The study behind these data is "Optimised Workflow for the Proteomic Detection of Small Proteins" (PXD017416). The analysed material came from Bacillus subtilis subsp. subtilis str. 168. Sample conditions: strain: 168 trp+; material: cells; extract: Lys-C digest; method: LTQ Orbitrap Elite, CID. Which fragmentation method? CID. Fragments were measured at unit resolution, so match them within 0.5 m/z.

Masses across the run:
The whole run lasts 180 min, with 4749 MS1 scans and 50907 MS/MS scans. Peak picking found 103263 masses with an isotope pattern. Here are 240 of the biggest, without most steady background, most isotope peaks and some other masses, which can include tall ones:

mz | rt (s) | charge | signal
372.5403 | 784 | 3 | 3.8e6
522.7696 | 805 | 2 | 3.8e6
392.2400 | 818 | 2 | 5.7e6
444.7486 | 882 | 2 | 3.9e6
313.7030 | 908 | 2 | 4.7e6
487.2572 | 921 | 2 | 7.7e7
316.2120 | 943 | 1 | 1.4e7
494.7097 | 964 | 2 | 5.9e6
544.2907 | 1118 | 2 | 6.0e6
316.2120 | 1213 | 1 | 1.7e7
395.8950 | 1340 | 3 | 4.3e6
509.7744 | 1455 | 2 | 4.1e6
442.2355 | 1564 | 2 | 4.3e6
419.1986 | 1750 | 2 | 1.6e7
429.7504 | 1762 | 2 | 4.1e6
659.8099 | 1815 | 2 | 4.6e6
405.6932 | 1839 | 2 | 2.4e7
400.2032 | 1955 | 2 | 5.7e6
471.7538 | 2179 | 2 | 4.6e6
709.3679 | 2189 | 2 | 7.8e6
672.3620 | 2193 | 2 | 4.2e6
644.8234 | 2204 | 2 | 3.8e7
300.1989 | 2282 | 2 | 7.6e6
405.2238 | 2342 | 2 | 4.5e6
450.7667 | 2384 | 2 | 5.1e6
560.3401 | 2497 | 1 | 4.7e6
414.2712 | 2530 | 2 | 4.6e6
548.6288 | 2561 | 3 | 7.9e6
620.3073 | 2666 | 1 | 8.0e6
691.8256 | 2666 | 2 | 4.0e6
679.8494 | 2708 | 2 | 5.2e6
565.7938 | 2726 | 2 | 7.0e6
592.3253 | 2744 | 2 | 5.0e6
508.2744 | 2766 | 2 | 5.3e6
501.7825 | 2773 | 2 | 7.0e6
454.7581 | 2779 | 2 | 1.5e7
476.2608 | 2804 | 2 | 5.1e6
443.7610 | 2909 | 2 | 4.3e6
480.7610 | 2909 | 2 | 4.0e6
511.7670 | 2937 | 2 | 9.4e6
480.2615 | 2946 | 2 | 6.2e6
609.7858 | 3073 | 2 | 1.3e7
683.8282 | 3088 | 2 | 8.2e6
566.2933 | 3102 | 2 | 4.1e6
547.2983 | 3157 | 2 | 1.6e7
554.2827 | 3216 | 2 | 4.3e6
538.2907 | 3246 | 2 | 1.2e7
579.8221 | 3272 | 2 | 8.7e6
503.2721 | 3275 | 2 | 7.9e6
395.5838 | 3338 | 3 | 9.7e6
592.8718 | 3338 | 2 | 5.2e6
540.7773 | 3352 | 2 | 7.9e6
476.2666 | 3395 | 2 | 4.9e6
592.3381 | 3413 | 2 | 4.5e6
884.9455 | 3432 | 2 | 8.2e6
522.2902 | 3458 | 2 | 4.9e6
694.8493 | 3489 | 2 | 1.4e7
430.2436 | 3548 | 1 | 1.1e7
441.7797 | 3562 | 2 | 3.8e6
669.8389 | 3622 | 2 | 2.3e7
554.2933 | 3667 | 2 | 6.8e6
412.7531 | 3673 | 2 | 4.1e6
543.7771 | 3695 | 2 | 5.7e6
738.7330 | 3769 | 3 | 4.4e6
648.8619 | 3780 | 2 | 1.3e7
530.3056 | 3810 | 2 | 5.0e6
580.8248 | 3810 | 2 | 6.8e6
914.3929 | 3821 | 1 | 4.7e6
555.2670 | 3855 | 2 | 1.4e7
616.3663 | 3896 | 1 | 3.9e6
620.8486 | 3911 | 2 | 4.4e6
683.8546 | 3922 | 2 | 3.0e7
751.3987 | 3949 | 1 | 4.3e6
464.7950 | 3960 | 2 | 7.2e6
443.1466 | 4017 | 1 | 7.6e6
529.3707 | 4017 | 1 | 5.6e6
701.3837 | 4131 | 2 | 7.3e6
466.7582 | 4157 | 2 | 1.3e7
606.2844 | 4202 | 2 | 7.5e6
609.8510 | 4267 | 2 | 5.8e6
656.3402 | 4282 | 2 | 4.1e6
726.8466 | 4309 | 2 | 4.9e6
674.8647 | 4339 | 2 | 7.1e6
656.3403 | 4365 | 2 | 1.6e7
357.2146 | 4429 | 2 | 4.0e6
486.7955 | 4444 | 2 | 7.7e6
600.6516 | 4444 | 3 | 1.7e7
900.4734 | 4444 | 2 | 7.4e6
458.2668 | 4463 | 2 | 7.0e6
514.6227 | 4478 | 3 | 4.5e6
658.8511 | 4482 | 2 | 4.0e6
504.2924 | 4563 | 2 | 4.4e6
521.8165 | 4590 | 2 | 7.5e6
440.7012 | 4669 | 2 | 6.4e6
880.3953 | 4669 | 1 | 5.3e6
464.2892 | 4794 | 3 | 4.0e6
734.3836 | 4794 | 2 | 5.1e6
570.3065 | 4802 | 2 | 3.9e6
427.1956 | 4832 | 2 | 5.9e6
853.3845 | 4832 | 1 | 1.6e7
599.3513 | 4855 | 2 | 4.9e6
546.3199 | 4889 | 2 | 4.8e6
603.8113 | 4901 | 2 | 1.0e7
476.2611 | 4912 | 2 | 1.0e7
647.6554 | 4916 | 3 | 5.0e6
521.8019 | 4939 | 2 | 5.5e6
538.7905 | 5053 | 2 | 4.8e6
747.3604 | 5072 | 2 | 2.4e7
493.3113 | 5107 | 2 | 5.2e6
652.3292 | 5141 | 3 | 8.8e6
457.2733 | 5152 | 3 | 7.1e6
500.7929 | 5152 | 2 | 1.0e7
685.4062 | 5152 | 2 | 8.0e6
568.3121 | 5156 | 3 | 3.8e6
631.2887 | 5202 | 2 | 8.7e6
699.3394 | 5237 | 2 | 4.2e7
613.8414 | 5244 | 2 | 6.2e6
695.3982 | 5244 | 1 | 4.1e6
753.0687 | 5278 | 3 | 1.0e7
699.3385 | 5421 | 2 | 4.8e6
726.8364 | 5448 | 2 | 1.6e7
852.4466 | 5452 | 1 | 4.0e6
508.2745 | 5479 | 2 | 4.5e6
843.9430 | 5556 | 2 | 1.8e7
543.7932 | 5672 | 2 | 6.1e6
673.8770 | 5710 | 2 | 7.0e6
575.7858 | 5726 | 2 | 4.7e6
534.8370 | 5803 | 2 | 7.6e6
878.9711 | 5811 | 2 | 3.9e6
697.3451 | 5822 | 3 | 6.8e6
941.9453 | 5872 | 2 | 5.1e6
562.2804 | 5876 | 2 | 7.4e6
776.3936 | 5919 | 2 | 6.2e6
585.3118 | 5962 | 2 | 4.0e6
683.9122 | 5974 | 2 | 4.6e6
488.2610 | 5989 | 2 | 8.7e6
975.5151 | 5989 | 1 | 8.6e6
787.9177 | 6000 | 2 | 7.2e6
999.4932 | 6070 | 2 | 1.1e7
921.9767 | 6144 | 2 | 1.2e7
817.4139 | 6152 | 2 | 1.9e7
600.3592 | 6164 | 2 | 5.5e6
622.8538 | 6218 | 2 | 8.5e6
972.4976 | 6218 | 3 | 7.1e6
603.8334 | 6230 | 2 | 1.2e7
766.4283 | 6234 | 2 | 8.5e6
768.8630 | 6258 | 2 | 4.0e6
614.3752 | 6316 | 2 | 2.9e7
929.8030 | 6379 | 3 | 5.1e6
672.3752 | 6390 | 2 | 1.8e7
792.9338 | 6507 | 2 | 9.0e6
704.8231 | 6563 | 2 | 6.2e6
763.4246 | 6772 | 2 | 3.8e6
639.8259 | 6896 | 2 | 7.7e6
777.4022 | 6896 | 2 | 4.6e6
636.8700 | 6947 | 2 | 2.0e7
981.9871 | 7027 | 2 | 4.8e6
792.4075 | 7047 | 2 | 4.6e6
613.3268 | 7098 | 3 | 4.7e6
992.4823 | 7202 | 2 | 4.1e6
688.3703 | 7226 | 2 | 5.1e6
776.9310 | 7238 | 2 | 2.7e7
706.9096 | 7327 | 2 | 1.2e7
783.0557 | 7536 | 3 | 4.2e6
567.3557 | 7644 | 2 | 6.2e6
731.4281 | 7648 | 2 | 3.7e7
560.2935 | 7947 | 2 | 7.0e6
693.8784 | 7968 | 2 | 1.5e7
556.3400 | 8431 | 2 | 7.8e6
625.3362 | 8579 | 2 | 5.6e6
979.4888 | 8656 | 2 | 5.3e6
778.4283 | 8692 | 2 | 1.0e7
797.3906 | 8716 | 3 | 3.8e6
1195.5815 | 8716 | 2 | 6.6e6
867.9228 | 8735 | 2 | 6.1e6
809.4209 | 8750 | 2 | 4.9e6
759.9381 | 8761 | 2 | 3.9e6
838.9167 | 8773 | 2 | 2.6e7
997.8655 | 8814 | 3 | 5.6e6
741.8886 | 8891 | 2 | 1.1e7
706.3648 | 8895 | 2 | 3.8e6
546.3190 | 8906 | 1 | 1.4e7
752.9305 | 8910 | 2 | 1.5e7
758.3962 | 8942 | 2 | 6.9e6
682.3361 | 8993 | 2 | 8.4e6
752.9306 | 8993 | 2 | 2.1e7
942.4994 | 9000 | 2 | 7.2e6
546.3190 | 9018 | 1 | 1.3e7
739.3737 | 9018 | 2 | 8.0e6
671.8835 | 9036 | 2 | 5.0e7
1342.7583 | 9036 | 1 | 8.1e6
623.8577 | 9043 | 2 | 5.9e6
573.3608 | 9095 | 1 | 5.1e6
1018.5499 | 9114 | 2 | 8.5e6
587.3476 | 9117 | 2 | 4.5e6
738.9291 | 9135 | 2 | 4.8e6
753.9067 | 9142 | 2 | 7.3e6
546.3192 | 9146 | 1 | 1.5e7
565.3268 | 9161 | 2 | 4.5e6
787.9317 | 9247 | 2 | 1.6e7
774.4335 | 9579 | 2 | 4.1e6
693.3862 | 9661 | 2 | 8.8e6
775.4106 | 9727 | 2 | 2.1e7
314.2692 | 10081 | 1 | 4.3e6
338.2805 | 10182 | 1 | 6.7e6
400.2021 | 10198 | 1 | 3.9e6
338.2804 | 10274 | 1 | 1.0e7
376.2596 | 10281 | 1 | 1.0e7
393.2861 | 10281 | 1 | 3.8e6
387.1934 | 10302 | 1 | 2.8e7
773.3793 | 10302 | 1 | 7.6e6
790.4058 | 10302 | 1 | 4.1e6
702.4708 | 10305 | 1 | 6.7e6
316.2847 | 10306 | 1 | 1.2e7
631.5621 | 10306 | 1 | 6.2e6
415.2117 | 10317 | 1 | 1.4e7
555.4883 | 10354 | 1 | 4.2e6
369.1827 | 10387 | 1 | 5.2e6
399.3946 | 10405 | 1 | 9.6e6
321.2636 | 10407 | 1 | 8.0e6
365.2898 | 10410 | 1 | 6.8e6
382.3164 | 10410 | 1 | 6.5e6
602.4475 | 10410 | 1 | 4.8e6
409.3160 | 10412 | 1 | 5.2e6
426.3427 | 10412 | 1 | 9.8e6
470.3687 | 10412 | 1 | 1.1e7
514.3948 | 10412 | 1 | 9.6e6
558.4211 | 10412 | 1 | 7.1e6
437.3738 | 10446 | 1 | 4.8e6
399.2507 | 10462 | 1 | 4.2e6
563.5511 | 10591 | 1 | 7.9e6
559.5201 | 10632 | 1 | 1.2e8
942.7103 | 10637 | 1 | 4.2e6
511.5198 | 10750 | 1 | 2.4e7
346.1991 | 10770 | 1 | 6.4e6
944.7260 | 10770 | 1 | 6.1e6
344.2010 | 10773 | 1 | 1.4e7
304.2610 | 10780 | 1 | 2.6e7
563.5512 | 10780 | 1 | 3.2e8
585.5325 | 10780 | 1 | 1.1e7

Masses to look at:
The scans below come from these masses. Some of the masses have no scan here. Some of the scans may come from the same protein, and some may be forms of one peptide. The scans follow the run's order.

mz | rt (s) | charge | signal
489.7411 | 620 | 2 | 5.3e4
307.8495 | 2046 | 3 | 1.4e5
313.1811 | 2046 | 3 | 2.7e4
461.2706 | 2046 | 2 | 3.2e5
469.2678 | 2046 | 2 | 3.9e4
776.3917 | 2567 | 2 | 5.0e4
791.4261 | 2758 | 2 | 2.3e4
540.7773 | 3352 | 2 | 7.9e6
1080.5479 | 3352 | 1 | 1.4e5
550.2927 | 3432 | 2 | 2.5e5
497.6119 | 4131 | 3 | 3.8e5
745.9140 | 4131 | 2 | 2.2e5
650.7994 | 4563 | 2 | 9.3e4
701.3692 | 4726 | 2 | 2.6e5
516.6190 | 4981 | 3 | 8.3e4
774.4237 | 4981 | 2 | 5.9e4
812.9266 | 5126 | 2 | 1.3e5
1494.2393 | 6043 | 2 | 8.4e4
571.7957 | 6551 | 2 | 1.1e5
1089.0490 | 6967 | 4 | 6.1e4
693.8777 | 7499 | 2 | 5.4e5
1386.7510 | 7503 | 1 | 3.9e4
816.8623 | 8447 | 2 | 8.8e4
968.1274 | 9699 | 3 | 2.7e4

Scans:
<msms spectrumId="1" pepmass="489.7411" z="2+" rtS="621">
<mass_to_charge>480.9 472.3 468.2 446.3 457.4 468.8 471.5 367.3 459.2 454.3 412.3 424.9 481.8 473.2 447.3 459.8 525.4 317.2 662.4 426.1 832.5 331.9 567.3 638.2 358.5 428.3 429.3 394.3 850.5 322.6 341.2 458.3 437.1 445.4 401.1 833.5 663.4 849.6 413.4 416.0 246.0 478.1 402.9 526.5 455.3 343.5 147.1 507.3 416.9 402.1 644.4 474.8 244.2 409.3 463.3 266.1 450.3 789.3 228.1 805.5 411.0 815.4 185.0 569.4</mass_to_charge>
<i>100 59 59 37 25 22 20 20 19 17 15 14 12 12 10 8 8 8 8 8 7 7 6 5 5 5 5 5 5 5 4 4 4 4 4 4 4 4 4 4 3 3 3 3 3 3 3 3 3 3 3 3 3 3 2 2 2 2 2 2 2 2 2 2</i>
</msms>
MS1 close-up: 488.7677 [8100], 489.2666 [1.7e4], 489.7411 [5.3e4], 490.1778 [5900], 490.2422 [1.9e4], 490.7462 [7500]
Plausible peptides:
1. [+43.0058]-SDAHIAGHK (fairly high)
Peak annotations:
y1 +K: 147.1
y3 +GH: 341.2
y4 +A: 412.3
y5 +I: 525.4
y6 +H: 662.4
y7 2+ +A: 367.3
y8 2+ +D: 424.9
b2 +[+43.0058]-SD: 246.0
b3 +A: 317.2
b4 +H: 454.3
b5 +I: 567.3
b8 +AGH: 832.5
y6-H2O: 644.4
b2-H2O: 228.1
precursor-H2O 2+: 480.9
y4 isotope: 413.4
b4 isotope: 455.3
y5 isotope: 526.5
y6 isotope: 663.4
b8 isotope: 833.5

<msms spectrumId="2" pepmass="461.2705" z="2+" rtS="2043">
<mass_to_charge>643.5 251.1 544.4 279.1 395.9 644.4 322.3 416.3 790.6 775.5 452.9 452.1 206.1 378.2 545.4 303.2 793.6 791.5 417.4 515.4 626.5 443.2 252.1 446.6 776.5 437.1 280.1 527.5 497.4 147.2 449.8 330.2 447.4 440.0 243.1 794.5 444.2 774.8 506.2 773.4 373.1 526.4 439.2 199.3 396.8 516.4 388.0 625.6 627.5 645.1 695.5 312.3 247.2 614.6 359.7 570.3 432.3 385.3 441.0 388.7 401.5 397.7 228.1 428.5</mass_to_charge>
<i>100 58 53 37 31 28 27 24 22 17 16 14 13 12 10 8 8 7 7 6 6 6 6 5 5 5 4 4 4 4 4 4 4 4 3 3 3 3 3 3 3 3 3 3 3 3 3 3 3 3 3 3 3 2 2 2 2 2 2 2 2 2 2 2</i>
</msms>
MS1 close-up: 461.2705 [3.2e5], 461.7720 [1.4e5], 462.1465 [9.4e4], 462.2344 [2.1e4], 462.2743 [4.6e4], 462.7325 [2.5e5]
Plausible peptides:
1. MFVQLRK (high)
Peak annotations:
y1 +K: 147.2
y2 +R: 303.2
y3 +L: 416.3
y4 +Q: 544.4
y5 +V: 643.5
y5 2+: 322.3
y6 +F: 790.6
y6 2+: 395.9
b2 +MF: 279.1
b3 +V: 378.2
b4 +Q: 506.2
b6 +LR: 775.5
y4-H2O: 526.4
a2: 251.1
precursor-H2O 2+: 452.1
y3 isotope: 417.4
y4 isotope: 545.4
y5 isotope: 644.4
b6 isotope: 776.5
y6 isotope: 791.5

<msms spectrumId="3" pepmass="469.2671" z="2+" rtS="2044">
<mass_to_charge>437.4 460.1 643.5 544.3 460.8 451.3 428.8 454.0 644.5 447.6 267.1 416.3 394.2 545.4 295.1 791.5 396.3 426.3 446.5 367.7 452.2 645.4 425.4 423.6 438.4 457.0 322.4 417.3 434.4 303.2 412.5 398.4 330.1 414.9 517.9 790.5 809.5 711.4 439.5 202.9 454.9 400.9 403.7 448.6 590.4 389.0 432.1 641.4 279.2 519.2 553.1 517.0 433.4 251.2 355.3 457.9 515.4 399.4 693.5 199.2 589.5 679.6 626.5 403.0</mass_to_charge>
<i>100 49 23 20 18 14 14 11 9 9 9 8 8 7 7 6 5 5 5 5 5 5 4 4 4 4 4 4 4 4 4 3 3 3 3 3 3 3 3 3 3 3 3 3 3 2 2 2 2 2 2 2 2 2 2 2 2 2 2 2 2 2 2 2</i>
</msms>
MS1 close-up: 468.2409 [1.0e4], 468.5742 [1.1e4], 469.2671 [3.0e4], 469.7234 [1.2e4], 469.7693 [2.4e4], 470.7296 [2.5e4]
Against scan 2, this peptide measures about 15.99 Da heavier. The peaks in common include scan 2's y2, y3, y4, y5 and y6. Shifted by that mass: scan 2's b2 to 295.1, b3 to 394.2, b6 to 791.5.
Plausible peptides:
1. M[+15.9949]FVQLRK (high)
Peak annotations:
y2 +RK: 303.2
y3 +L: 416.3
y4 +Q: 544.3
y5 +V: 643.5
y6 +F: 790.5
b2 +M[+15.9949]F: 295.1
b3 +V: 394.2
b6 +QLR: 791.5
a2: 267.1
precursor-H2O 2+: 460.1
y4 isotope: 545.4
y5 isotope: 644.5

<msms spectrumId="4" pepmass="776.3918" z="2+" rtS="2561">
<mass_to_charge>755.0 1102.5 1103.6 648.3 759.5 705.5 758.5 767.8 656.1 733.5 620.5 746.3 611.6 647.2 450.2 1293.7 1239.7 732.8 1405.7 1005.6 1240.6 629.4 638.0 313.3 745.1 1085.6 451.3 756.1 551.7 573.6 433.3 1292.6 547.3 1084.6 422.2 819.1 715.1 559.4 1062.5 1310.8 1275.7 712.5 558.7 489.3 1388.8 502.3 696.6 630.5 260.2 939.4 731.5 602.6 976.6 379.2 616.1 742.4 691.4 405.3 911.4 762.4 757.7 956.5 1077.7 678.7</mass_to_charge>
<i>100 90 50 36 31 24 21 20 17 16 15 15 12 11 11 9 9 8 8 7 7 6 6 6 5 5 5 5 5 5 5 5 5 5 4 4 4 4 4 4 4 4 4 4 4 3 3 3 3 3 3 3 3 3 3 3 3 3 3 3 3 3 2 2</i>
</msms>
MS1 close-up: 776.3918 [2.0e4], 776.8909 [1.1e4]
Plausible peptides:
1. [+43.0058]-VVAHPNEQSGTELK (fairly high)
Peak annotations:
y2 +LK: 260.2
y10: 1102.5
y11 +H: 1239.7
y11 2+: 620.5
y12 +A: 1310.8
y12 2+: 656.1
y13 2+ +V: 705.5
b3 +[+43.0058]-VVA: 313.3
b4 +H: 450.2
b10: 1062.5
b13 +TEL: 1405.7
y10-H2O: 1084.6
y10-NH3: 1085.6
y11-H2O 2+: 611.6
y12-NH3: 1293.7
b12-NH3: 1275.7
b13-NH3: 1388.8
a4: 422.2
precursor-H2O 2+: 767.8
y10 isotope: 1103.6
y11 isotope: 1240.6

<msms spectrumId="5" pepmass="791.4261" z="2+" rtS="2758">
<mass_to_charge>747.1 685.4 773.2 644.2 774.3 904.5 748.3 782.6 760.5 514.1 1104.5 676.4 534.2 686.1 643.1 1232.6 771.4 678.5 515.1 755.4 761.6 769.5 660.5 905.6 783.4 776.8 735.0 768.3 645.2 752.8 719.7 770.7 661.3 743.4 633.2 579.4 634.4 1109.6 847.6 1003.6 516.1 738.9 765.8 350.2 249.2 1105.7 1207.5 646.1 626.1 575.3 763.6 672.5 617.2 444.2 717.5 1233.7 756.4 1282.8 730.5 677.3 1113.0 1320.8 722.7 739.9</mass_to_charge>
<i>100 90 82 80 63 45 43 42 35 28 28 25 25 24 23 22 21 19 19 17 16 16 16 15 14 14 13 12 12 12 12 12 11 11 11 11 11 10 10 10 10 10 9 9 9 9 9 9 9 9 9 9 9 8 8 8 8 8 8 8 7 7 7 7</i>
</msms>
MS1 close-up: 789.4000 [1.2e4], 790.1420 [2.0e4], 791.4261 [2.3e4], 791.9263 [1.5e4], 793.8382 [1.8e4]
Plausible peptides:
1. LVHQTVGQMNVIDK (high)
Peak annotations:
y7: 847.6
y8 +G: 904.5
y9 +V: 1003.6
y10 +T: 1104.5
y11 +Q: 1232.6
y11 2+: 617.2
y12 2+ +H: 685.4
y13 2+ +V: 735.0
b3 +LVH: 350.2
b5 +QT: 579.4
b6 +V: 678.5
b11: 1207.5
b12 +I: 1320.8
b6-H2O: 660.5
b7-H2O: 717.5
precursor-H2O 2+: 782.6
y8 isotope: 905.6
y10 isotope: 1105.7
y11 isotope: 1233.7

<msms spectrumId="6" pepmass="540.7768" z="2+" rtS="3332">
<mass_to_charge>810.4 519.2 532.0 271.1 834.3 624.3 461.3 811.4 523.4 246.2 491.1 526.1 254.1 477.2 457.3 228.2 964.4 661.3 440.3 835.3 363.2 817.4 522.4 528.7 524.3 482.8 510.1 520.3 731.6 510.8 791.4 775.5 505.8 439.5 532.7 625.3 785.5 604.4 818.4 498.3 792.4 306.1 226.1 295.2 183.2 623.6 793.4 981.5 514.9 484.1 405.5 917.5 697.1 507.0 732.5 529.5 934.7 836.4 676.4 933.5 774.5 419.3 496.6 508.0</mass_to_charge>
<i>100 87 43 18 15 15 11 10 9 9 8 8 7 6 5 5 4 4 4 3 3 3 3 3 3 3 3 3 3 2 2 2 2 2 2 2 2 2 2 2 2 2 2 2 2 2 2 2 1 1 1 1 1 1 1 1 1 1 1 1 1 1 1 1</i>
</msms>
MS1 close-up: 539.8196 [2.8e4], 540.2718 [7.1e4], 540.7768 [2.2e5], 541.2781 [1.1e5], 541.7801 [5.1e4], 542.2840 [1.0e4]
Plausible peptides:
1. VK[+43.0058]WFNSEK (fairly high)
Peak annotations:
y3 +SEK: 363.2
y4 +N: 477.2
y5 +F: 624.3
y6 +W: 810.4
y7 2+ +K[+43.0058]: 491.1
b2 +VK[+43.0058]: 271.1
b3 +W: 457.3
y7-NH3: 964.4
b2-NH3: 254.1
b3-NH3: 440.3
precursor-H2O 2+: 532.0
y5 isotope: 625.3
y6 isotope: 811.4

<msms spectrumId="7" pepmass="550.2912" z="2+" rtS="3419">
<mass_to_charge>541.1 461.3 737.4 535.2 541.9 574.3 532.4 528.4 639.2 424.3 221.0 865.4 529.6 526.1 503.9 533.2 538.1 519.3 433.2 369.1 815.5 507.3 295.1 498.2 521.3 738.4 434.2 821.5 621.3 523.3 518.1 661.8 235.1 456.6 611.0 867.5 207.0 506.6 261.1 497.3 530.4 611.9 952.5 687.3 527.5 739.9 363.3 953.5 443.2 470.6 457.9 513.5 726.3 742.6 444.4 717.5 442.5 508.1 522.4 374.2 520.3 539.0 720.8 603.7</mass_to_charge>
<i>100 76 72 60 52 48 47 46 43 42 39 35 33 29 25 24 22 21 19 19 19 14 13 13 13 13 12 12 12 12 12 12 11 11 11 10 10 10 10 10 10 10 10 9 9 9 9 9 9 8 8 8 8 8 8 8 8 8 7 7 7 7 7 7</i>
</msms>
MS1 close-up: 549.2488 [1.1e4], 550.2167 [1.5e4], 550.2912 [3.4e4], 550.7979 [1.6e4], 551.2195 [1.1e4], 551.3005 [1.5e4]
Plausible peptides:
1. FSQYISINK (high)
Peak annotations:
y2 +NK: 261.1
y3 +I: 374.2
y4 +S: 461.3
y5 +I: 574.3
y6 +Y: 737.4
y7 +Q: 865.4
y7 2+: 433.2
y8 +S: 952.5
b2 +FS: 235.1
b4 +QY: 526.1
b5 +I: 639.2
b6 +S: 726.3
y4-H2O: 443.2
b5-H2O: 621.3
b7-H2O: 821.5
a2: 207.0
a4: 498.2
precursor-H2O 2+: 541.1
y6 isotope: 738.4

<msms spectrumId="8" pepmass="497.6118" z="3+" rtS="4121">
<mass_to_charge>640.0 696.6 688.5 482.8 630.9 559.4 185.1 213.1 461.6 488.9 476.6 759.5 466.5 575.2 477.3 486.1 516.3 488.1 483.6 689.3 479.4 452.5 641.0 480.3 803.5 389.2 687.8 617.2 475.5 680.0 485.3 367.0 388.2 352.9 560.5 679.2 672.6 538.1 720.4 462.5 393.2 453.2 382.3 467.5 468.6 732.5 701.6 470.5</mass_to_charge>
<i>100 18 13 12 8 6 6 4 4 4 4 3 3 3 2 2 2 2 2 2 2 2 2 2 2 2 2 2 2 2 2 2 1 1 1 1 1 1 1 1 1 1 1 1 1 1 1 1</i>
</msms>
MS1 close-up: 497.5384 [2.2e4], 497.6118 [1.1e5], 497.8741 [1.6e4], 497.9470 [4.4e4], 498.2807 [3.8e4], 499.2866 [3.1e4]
Plausible peptides:
1. VIERFSAEGIIEK (high)
Peak annotations:
y5: 559.4
y6 +E: 688.5
y7 +A: 759.5
y11 2+: 640.0
y12 2+ +I: 696.6
y11-H2O 2+: 630.9
y5 isotope: 560.5
y6 isotope: 689.3

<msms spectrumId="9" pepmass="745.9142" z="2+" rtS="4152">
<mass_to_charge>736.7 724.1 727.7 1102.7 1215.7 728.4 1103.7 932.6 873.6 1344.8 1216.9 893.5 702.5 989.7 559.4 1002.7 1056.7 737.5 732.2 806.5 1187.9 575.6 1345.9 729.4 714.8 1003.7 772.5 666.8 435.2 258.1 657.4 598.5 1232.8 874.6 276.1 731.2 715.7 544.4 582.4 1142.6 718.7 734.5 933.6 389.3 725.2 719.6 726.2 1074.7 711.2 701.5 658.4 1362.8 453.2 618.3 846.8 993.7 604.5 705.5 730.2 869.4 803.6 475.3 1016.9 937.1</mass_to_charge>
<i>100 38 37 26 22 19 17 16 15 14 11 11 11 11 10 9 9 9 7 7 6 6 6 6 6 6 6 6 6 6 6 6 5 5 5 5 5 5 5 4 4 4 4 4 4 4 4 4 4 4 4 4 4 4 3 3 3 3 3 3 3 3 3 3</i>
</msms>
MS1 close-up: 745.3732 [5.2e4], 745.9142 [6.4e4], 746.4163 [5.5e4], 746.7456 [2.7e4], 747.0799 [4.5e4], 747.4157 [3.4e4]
Plausible peptides:
1. VIERFSAEGIIEK (high)
Peak annotations:
y2 +EK: 276.1
y3 +I: 389.3
y5 +GI: 559.4
y9: 993.7
y10 2+ +R: 575.6
b7: 803.6
b8 +E: 932.6
b9 +G: 989.7
b10 +I: 1102.7
b11 +I: 1215.7
b12 +E: 1344.8
y2-H2O: 258.1
precursor-H2O 2+: 736.7
b8 isotope: 933.6
b10 isotope: 1103.7
b11 isotope: 1216.9
b12 isotope: 1345.9

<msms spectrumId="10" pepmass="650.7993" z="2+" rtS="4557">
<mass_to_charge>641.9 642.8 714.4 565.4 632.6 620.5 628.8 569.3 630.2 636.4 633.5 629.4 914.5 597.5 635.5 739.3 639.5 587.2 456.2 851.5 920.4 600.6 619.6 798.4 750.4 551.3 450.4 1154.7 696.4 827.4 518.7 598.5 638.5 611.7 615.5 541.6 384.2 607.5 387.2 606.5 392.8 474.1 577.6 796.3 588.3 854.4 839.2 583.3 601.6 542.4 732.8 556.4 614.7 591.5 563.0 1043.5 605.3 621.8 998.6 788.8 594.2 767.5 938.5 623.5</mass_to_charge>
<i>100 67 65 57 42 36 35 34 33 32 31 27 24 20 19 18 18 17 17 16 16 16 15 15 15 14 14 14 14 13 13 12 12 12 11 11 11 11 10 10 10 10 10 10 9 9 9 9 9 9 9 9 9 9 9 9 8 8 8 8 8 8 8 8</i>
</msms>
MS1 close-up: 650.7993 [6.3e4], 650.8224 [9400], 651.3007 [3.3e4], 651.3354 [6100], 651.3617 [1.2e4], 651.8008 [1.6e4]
Plausible peptides:
1. [+43.0058]-DVESIYTSDTK (fairly high)
Peak annotations:
y4: 450.4
y5 +T: 551.3
y6 +Y: 714.4
y7 +I: 827.4
y8 +S: 914.5
y9 +E: 1043.5
b3 +[+43.0058]-DVE: 387.2
b4 +S: 474.1
b6 +IY: 750.4
b7 +T: 851.5
b8 +S: 938.5
b4-H2O: 456.2
b5-H2O: 569.3
b8-H2O: 920.4
precursor-H2O 2+: 641.9

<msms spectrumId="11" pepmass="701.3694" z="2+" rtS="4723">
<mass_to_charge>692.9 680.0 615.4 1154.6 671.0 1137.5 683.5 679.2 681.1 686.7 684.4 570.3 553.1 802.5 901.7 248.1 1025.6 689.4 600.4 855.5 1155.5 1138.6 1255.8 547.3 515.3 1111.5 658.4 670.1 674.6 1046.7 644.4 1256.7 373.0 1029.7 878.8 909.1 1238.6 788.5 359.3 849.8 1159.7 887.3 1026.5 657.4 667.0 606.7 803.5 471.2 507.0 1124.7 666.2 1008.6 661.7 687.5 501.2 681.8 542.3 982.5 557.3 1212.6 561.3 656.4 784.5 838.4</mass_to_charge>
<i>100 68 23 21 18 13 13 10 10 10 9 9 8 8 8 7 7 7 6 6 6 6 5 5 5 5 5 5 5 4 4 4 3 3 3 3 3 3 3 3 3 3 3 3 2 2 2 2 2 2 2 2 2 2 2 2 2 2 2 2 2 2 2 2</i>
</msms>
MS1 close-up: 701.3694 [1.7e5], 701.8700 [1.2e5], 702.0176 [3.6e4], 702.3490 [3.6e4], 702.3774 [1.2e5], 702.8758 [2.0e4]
Plausible peptides:
1. [+43.0058]-EAEQVVRGLETK (fairly high)
Peak annotations:
y2 +TK: 248.1
y5 +GLE: 547.3
y7 +VR: 802.5
y8 +V: 901.7
y9 +Q: 1029.7
y9 2+: 515.3
y11 2+ +AE: 615.4
b4: 501.2
b5 +V: 600.4
b7 +VR: 855.5
b9 +GL: 1025.6
b10 +E: 1154.6
b11 +T: 1255.8
y3-H2O: 359.3
y7-H2O: 784.5
b9-NH3: 1008.6
b10-NH3: 1137.5
b11-NH3: 1238.6
y7 isotope: 803.5
b9 isotope: 1026.5
b10-NH3 isotope: 1138.6
b10 isotope: 1155.5
b11 isotope: 1256.7

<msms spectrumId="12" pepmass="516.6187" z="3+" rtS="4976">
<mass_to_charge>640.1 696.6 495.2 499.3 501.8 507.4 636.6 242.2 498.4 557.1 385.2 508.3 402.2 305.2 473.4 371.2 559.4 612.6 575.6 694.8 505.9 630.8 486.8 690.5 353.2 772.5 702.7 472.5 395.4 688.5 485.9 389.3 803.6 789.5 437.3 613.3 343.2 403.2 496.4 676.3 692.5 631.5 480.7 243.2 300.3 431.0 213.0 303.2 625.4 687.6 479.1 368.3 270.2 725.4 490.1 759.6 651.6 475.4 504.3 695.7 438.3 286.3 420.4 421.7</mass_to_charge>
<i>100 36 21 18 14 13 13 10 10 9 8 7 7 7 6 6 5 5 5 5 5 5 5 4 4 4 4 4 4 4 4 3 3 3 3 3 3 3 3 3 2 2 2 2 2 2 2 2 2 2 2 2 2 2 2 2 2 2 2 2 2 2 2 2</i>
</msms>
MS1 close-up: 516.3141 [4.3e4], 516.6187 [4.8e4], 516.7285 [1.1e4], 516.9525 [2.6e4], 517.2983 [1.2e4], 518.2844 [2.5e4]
Against scan 8, the neutral mass is about 57.02 Da heavier. The peaks in common include that scan's y5, y6, y11 2+ and y12 2+.
Plausible peptides:
1. [+57.0215]-VIERFSAEGIIEK (fairly high)
Peak annotations:
y3 +IEK: 389.3
y5 +GI: 559.4
y6 +E: 688.5
y11 2+: 640.1
y12 2+ +I: 696.6
b6: 789.5
b8 2+ +AE: 495.2
b11 2+ +GII: 636.6
a2: 242.2

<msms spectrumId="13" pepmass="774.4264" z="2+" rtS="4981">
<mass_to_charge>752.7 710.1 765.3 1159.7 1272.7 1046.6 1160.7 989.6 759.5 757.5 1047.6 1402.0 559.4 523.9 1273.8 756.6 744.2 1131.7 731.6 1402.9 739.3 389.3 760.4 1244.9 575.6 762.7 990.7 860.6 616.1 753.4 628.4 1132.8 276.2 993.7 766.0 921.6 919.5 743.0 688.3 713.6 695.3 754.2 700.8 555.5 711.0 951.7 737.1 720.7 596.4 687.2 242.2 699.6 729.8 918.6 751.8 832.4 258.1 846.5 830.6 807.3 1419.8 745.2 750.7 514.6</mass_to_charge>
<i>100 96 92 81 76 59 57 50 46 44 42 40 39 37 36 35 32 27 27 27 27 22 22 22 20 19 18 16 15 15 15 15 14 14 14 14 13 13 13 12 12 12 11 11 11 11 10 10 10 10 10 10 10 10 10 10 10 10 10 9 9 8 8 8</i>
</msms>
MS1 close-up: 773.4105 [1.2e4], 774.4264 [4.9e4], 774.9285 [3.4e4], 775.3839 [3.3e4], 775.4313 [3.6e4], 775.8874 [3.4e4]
Against scan 9, the neutral mass is about 57.02 Da heavier. Recurring here: that scan's y2, y3, y5, y9 and y10 2+. Shifted by that mass: that scan's b7 to 860.6, b8 to 989.6, b9 to 1046.6, b10 to 1159.7, b11 to 1272.7.
Plausible peptides:
1. [+57.0215]-VIERFSAEGIIEK (medium)
Peak annotations:
y2 +EK: 276.2
y3 +I: 389.3
y5 +GI: 559.4
y7 +AE: 759.5
y8 +S: 846.5
y9 +F: 993.7
y10 2+ +R: 575.6
b4: 555.5
b7 +FSA: 860.6
b8 +E: 989.6
b9 +G: 1046.6
b9 2+: 523.9
b10 +I: 1159.7
b11 +I: 1272.7
b12 +E: 1402.0
a2: 242.2
y10-H2O or a10: 1131.7
precursor-H2O 2+: 765.3
y7 isotope: 760.4
b8 isotope: 990.7
b9 isotope: 1047.6
b10 isotope: 1160.7
b11 isotope: 1273.8
b12 isotope: 1402.9

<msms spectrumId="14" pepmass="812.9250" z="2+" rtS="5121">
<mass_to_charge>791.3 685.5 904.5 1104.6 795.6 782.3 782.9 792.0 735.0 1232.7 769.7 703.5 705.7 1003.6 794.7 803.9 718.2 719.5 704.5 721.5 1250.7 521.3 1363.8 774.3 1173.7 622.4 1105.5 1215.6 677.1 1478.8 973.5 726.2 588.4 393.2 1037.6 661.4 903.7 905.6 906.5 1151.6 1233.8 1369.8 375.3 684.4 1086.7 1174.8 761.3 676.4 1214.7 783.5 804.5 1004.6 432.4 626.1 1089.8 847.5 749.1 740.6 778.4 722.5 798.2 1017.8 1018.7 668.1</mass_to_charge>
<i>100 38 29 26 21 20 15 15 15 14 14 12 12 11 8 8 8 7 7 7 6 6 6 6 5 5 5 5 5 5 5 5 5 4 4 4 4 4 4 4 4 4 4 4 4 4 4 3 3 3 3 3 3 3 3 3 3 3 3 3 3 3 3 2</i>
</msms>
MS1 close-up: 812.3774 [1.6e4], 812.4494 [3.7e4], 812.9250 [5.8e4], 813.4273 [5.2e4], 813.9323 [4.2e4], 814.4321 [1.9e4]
Against scan 5, the neutral mass is about 43.00 Da heavier. Shared peaks include that scan's y7, y8, y9, y10, y11, y12 2+ and y13 2+. Moved by the same mass: that scan's b3 to 393.2, b5 to 622.4, b6 to 721.5, b11 to 1250.7, b12 to 1363.8.
Plausible peptides:
1. [+43.0058]-LVHQTVGQMNVIDK (fairly high)
Peak annotations:
y5: 588.4
y6 +M: 719.5
y7 +Q: 847.5
y8 +G: 904.5
y9 +V: 1003.6
y10 +T: 1104.6
y11 +Q: 1232.7
y12 +H: 1369.8
y12 2+: 685.5
y13 2+ +V: 735.0
b3 +[+43.0058]-LVH: 393.2
b4 +Q: 521.3
b5 +T: 622.4
b6 +V: 721.5
b7 +G: 778.4
b8 +Q: 906.5
b9 +M: 1037.6
b10 +N: 1151.6
b11 +V: 1250.7
b12 +I: 1363.8
b13 +D: 1478.8
y11-H2O: 1214.7
y11-NH3: 1215.6
b6-H2O: 703.5
b6 isotope: 722.5
y8 isotope: 905.6
y9 isotope: 1004.6
y10 isotope: 1105.5

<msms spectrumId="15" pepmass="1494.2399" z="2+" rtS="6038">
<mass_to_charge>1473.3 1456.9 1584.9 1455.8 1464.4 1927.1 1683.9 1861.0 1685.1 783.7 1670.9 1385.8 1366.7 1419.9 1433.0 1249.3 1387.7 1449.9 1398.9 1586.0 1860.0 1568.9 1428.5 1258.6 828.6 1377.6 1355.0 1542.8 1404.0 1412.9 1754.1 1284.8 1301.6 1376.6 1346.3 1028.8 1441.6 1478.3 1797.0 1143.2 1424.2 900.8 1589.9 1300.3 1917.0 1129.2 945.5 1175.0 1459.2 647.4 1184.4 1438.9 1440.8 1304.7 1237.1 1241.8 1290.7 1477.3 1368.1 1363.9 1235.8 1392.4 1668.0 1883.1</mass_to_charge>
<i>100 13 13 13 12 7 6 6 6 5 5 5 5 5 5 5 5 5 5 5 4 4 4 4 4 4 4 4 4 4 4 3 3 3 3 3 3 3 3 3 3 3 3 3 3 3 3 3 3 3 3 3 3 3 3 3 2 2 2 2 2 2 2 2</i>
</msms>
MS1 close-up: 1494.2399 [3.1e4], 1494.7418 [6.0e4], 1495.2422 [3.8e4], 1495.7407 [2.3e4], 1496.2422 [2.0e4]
Plausible peptides:
1. TLEEGQAVSFEIVEGNRGPQAANVTK[+43.0058]EA (very low)
Peak annotations:
y12: 1284.8
y13 +N: 1398.9
y14 +G: 1455.8
y15 +E: 1584.9
y16 +V: 1683.9
y17 +I: 1797.0
b12: 1304.7
b15 +VEG: 1589.9
b17 +NR: 1860.0
b18 +G: 1917.0
b13-H2O: 1385.8
y14 isotope: 1456.9
y15 isotope: 1586.0

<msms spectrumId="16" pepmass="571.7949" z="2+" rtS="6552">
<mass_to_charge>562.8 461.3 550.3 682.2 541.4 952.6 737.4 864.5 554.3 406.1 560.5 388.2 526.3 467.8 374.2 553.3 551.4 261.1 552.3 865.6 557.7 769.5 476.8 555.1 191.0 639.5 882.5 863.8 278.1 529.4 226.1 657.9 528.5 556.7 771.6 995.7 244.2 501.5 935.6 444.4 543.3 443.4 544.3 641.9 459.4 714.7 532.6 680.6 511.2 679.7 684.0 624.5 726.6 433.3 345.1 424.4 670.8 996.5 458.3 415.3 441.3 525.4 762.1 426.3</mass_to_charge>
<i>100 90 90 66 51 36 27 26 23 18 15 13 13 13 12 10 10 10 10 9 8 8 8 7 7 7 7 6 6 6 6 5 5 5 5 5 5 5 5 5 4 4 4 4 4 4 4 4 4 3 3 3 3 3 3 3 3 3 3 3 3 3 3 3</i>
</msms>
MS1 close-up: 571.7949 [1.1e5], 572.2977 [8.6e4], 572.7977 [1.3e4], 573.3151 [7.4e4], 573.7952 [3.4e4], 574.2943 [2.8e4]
Relative to scan 7, the neutral mass is about 43.01 Da heavier. The peaks in common include that scan's y2, y3, y4, y6 and y8. Moved by the same mass: that scan's b2 to 278.1, b5 to 682.2.
Plausible peptides:
1. [+43.0058]-FSQYISINK (fairly high)
Peak annotations:
y2 +NK: 261.1
y3 +I: 374.2
y4 +S: 461.3
y6 +YI: 737.4
y8 +SQ: 952.6
y8 2+: 476.8
b1 +[+43.0058]-F: 191.0
b2 +S: 278.1
b3 +Q: 406.1
b5 +YI: 682.2
b7 +SI: 882.5
y8-H2O 2+: 467.8
b3-H2O: 388.2
b7-H2O: 864.5
precursor-H2O 2+: 562.8
b7-H2O isotope: 865.6

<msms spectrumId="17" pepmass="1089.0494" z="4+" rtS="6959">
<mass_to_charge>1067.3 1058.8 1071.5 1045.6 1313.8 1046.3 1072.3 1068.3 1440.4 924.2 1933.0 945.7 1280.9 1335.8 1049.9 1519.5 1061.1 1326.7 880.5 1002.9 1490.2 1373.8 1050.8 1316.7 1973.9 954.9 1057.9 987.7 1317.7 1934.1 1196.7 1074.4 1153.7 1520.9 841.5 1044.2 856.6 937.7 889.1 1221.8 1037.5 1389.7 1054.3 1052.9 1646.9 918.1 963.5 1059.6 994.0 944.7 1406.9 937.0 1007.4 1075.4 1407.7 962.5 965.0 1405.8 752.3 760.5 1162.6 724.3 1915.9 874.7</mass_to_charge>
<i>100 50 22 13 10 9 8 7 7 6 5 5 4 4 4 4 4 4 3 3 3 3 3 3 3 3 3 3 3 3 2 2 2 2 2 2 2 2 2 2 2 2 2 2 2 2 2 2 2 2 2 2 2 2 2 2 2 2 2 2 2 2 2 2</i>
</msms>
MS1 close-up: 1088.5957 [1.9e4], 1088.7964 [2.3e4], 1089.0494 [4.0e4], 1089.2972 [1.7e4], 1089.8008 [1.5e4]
Plausible peptides: unassigned

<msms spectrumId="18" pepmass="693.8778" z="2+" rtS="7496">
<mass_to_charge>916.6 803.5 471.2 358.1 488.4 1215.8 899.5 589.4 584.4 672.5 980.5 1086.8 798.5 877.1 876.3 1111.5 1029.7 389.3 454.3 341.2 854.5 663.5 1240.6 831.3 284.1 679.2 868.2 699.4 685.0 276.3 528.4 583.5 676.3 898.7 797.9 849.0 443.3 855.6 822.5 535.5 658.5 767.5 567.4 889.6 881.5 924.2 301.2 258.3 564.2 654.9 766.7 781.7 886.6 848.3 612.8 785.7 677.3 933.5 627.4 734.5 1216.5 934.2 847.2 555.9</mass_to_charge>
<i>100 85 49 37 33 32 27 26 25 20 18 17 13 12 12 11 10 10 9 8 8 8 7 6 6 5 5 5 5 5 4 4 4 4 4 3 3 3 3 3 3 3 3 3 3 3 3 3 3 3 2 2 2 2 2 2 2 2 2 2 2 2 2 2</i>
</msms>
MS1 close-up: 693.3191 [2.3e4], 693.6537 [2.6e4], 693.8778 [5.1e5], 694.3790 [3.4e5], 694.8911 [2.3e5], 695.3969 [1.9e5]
Plausible peptides:
1. [+43.0058]-QEGLIDVTVLEK (fairly high)
Peak annotations:
y2 +EK: 276.3
y3 +L: 389.3
y4 +V: 488.4
y5 +T: 589.4
y7 +DV: 803.5
y8 +I: 916.6
y9 +L: 1029.7
y10 +G: 1086.8
y11 +E: 1215.8
b2 +[+43.0058]-QE: 301.2
b3 +G: 358.1
b4 +L: 471.2
b5 +I: 584.4
b6 +D: 699.4
b7 +V: 798.5
b8 +T: 899.5
b10 +VL: 1111.5
b11 +E: 1240.6
y2-H2O: 258.3
b2-NH3: 284.1
b3-NH3: 341.2
b4-NH3: 454.3
b5-NH3: 567.4
b8-H2O: 881.5
b9-H2O: 980.5
a4: 443.3
precursor-H2O 2+: 685.0

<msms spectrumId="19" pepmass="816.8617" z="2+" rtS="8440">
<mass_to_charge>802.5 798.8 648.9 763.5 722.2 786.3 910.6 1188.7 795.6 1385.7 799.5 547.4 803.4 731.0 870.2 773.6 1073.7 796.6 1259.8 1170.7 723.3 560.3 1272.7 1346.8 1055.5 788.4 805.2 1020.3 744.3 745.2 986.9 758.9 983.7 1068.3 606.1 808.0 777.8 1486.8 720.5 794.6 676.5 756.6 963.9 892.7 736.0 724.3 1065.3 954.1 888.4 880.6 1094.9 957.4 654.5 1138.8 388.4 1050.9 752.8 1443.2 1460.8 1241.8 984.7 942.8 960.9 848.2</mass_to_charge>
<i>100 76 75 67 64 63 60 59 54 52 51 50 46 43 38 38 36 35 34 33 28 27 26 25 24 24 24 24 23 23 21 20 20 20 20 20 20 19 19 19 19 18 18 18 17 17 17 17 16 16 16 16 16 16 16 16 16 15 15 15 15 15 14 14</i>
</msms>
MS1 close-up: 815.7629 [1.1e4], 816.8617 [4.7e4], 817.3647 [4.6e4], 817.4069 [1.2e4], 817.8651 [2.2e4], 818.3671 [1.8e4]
Plausible peptides:
1. [+43.0058]-ENSADYFSEWLTK (fairly high)
Peak annotations:
y4: 547.4
y5 +E: 676.5
y6 +S: 763.5
y7 +F: 910.6
y8 +Y: 1073.7
y9 +D: 1188.7
y10 +A: 1259.8
y11 +S: 1346.8
y12 +N: 1460.8
y12 2+: 731.0
b5: 560.3
b8 +YFS: 957.4
b10 +EW: 1272.7
b11 +L: 1385.7
b12 +T: 1486.8
precursor-H2O 2+: 808.0

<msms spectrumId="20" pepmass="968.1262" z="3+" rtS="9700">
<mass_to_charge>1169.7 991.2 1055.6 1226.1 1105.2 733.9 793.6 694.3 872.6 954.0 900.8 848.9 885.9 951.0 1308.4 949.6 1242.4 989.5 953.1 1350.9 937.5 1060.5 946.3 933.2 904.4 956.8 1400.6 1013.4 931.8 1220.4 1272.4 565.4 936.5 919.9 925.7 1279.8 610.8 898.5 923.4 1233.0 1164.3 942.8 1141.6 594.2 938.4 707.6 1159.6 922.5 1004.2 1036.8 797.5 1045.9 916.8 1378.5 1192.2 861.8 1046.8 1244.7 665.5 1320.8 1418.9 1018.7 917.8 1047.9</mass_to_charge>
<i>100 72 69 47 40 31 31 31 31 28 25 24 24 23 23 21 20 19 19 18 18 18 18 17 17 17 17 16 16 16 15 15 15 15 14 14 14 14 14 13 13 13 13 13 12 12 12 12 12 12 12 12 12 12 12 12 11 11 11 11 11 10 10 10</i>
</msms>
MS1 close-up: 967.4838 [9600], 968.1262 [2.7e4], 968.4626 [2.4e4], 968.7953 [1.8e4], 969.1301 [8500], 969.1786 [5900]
Plausible peptides:
1. [+43.0058]-GFGFIEVEGQDDVFVHFSAIQGEGFK (low)
Peak annotations:
y6: 665.5
y9 +SAI: 936.5
y13 2+: 733.9
y16 2+ +DDV: 898.5
y18 2+ +GQ: 991.2
y19 2+ +E: 1055.6
y20 2+ +V: 1105.2
y21 2+ +E: 1169.7
y22 2+ +I: 1226.1
b5: 565.4
b6 +E: 694.3
b7 +V: 793.6
b8 +E: 922.5
b8-H2O: 904.4

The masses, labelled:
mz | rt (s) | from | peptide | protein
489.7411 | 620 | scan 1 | [+43.0058]-SDAHIAGHK | hmoA
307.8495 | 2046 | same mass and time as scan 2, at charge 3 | MFVQLRK | hmoA
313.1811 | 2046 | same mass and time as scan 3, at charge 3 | M[+15.9949]FVQLRK | hmoA
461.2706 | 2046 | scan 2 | MFVQLRK | hmoA
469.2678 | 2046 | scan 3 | M[+15.9949]FVQLRK | hmoA
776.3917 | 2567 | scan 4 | [+43.0058]-VVAHPNEQSGTELK | mcpA
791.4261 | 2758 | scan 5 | LVHQTVGQMNVIDK | mcpA
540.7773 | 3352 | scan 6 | VK[+43.0058]WFNSEK | cspB
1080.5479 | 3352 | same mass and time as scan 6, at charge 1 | VK[+43.0058]WFNSEK | cspB
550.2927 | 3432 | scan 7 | FSQYISINK | mcpA
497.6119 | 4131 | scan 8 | VIERFSAEGIIEK | hmoA
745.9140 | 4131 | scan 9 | VIERFSAEGIIEK | hmoA
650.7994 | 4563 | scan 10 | [+43.0058]-DVESIYTSDTK | mcpA
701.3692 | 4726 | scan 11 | [+43.0058]-EAEQVVRGLETK | mcpA
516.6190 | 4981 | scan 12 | [+57.0215]-VIERFSAEGIIEK | hmoA
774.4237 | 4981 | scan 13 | [+57.0215]-VIERFSAEGIIEK (uncertain) | hmoA, if the peptide is right
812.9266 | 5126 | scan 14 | [+43.0058]-LVHQTVGQMNVIDK | mcpA
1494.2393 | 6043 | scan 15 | TLEEGQAVSFEIVEGNRGPQAANVTK[+43.0058]EA (only a guess) | cspB, if the peptide is right
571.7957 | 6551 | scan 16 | [+43.0058]-FSQYISINK | mcpA
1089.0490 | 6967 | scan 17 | unassigned | -
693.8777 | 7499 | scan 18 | [+43.0058]-QEGLIDVTVLEK | hmoA
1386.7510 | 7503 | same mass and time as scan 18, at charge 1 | [+43.0058]-QEGLIDVTVLEK | hmoA
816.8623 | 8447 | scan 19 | [+43.0058]-ENSADYFSEWLTK | mcpA
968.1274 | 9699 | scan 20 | [+43.0058]-GFGFIEVEGQDDVFVHFSAIQGEGFK (only a guess) | cspB, if the peptide is right

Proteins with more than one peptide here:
- Scans 1, 2, 3, 8, 9, 12 and 18: 4 peptides of Heme-degrading monooxygenase HmoA (hmoA, O31534). These scans cover residues 1-7, 18-42 and 69-77 of its 108 residues. Scan 13 may belong here too.
- Scans 4, 5, 7, 10, 11, 14, 16 and 19: 6 peptides of Methyl-accepting chemotaxis protein McpA (mcpA, P39214). These scans cover residues 71-83, 98-117, 212-225, 444-457 and 461-472 of its 661 residues.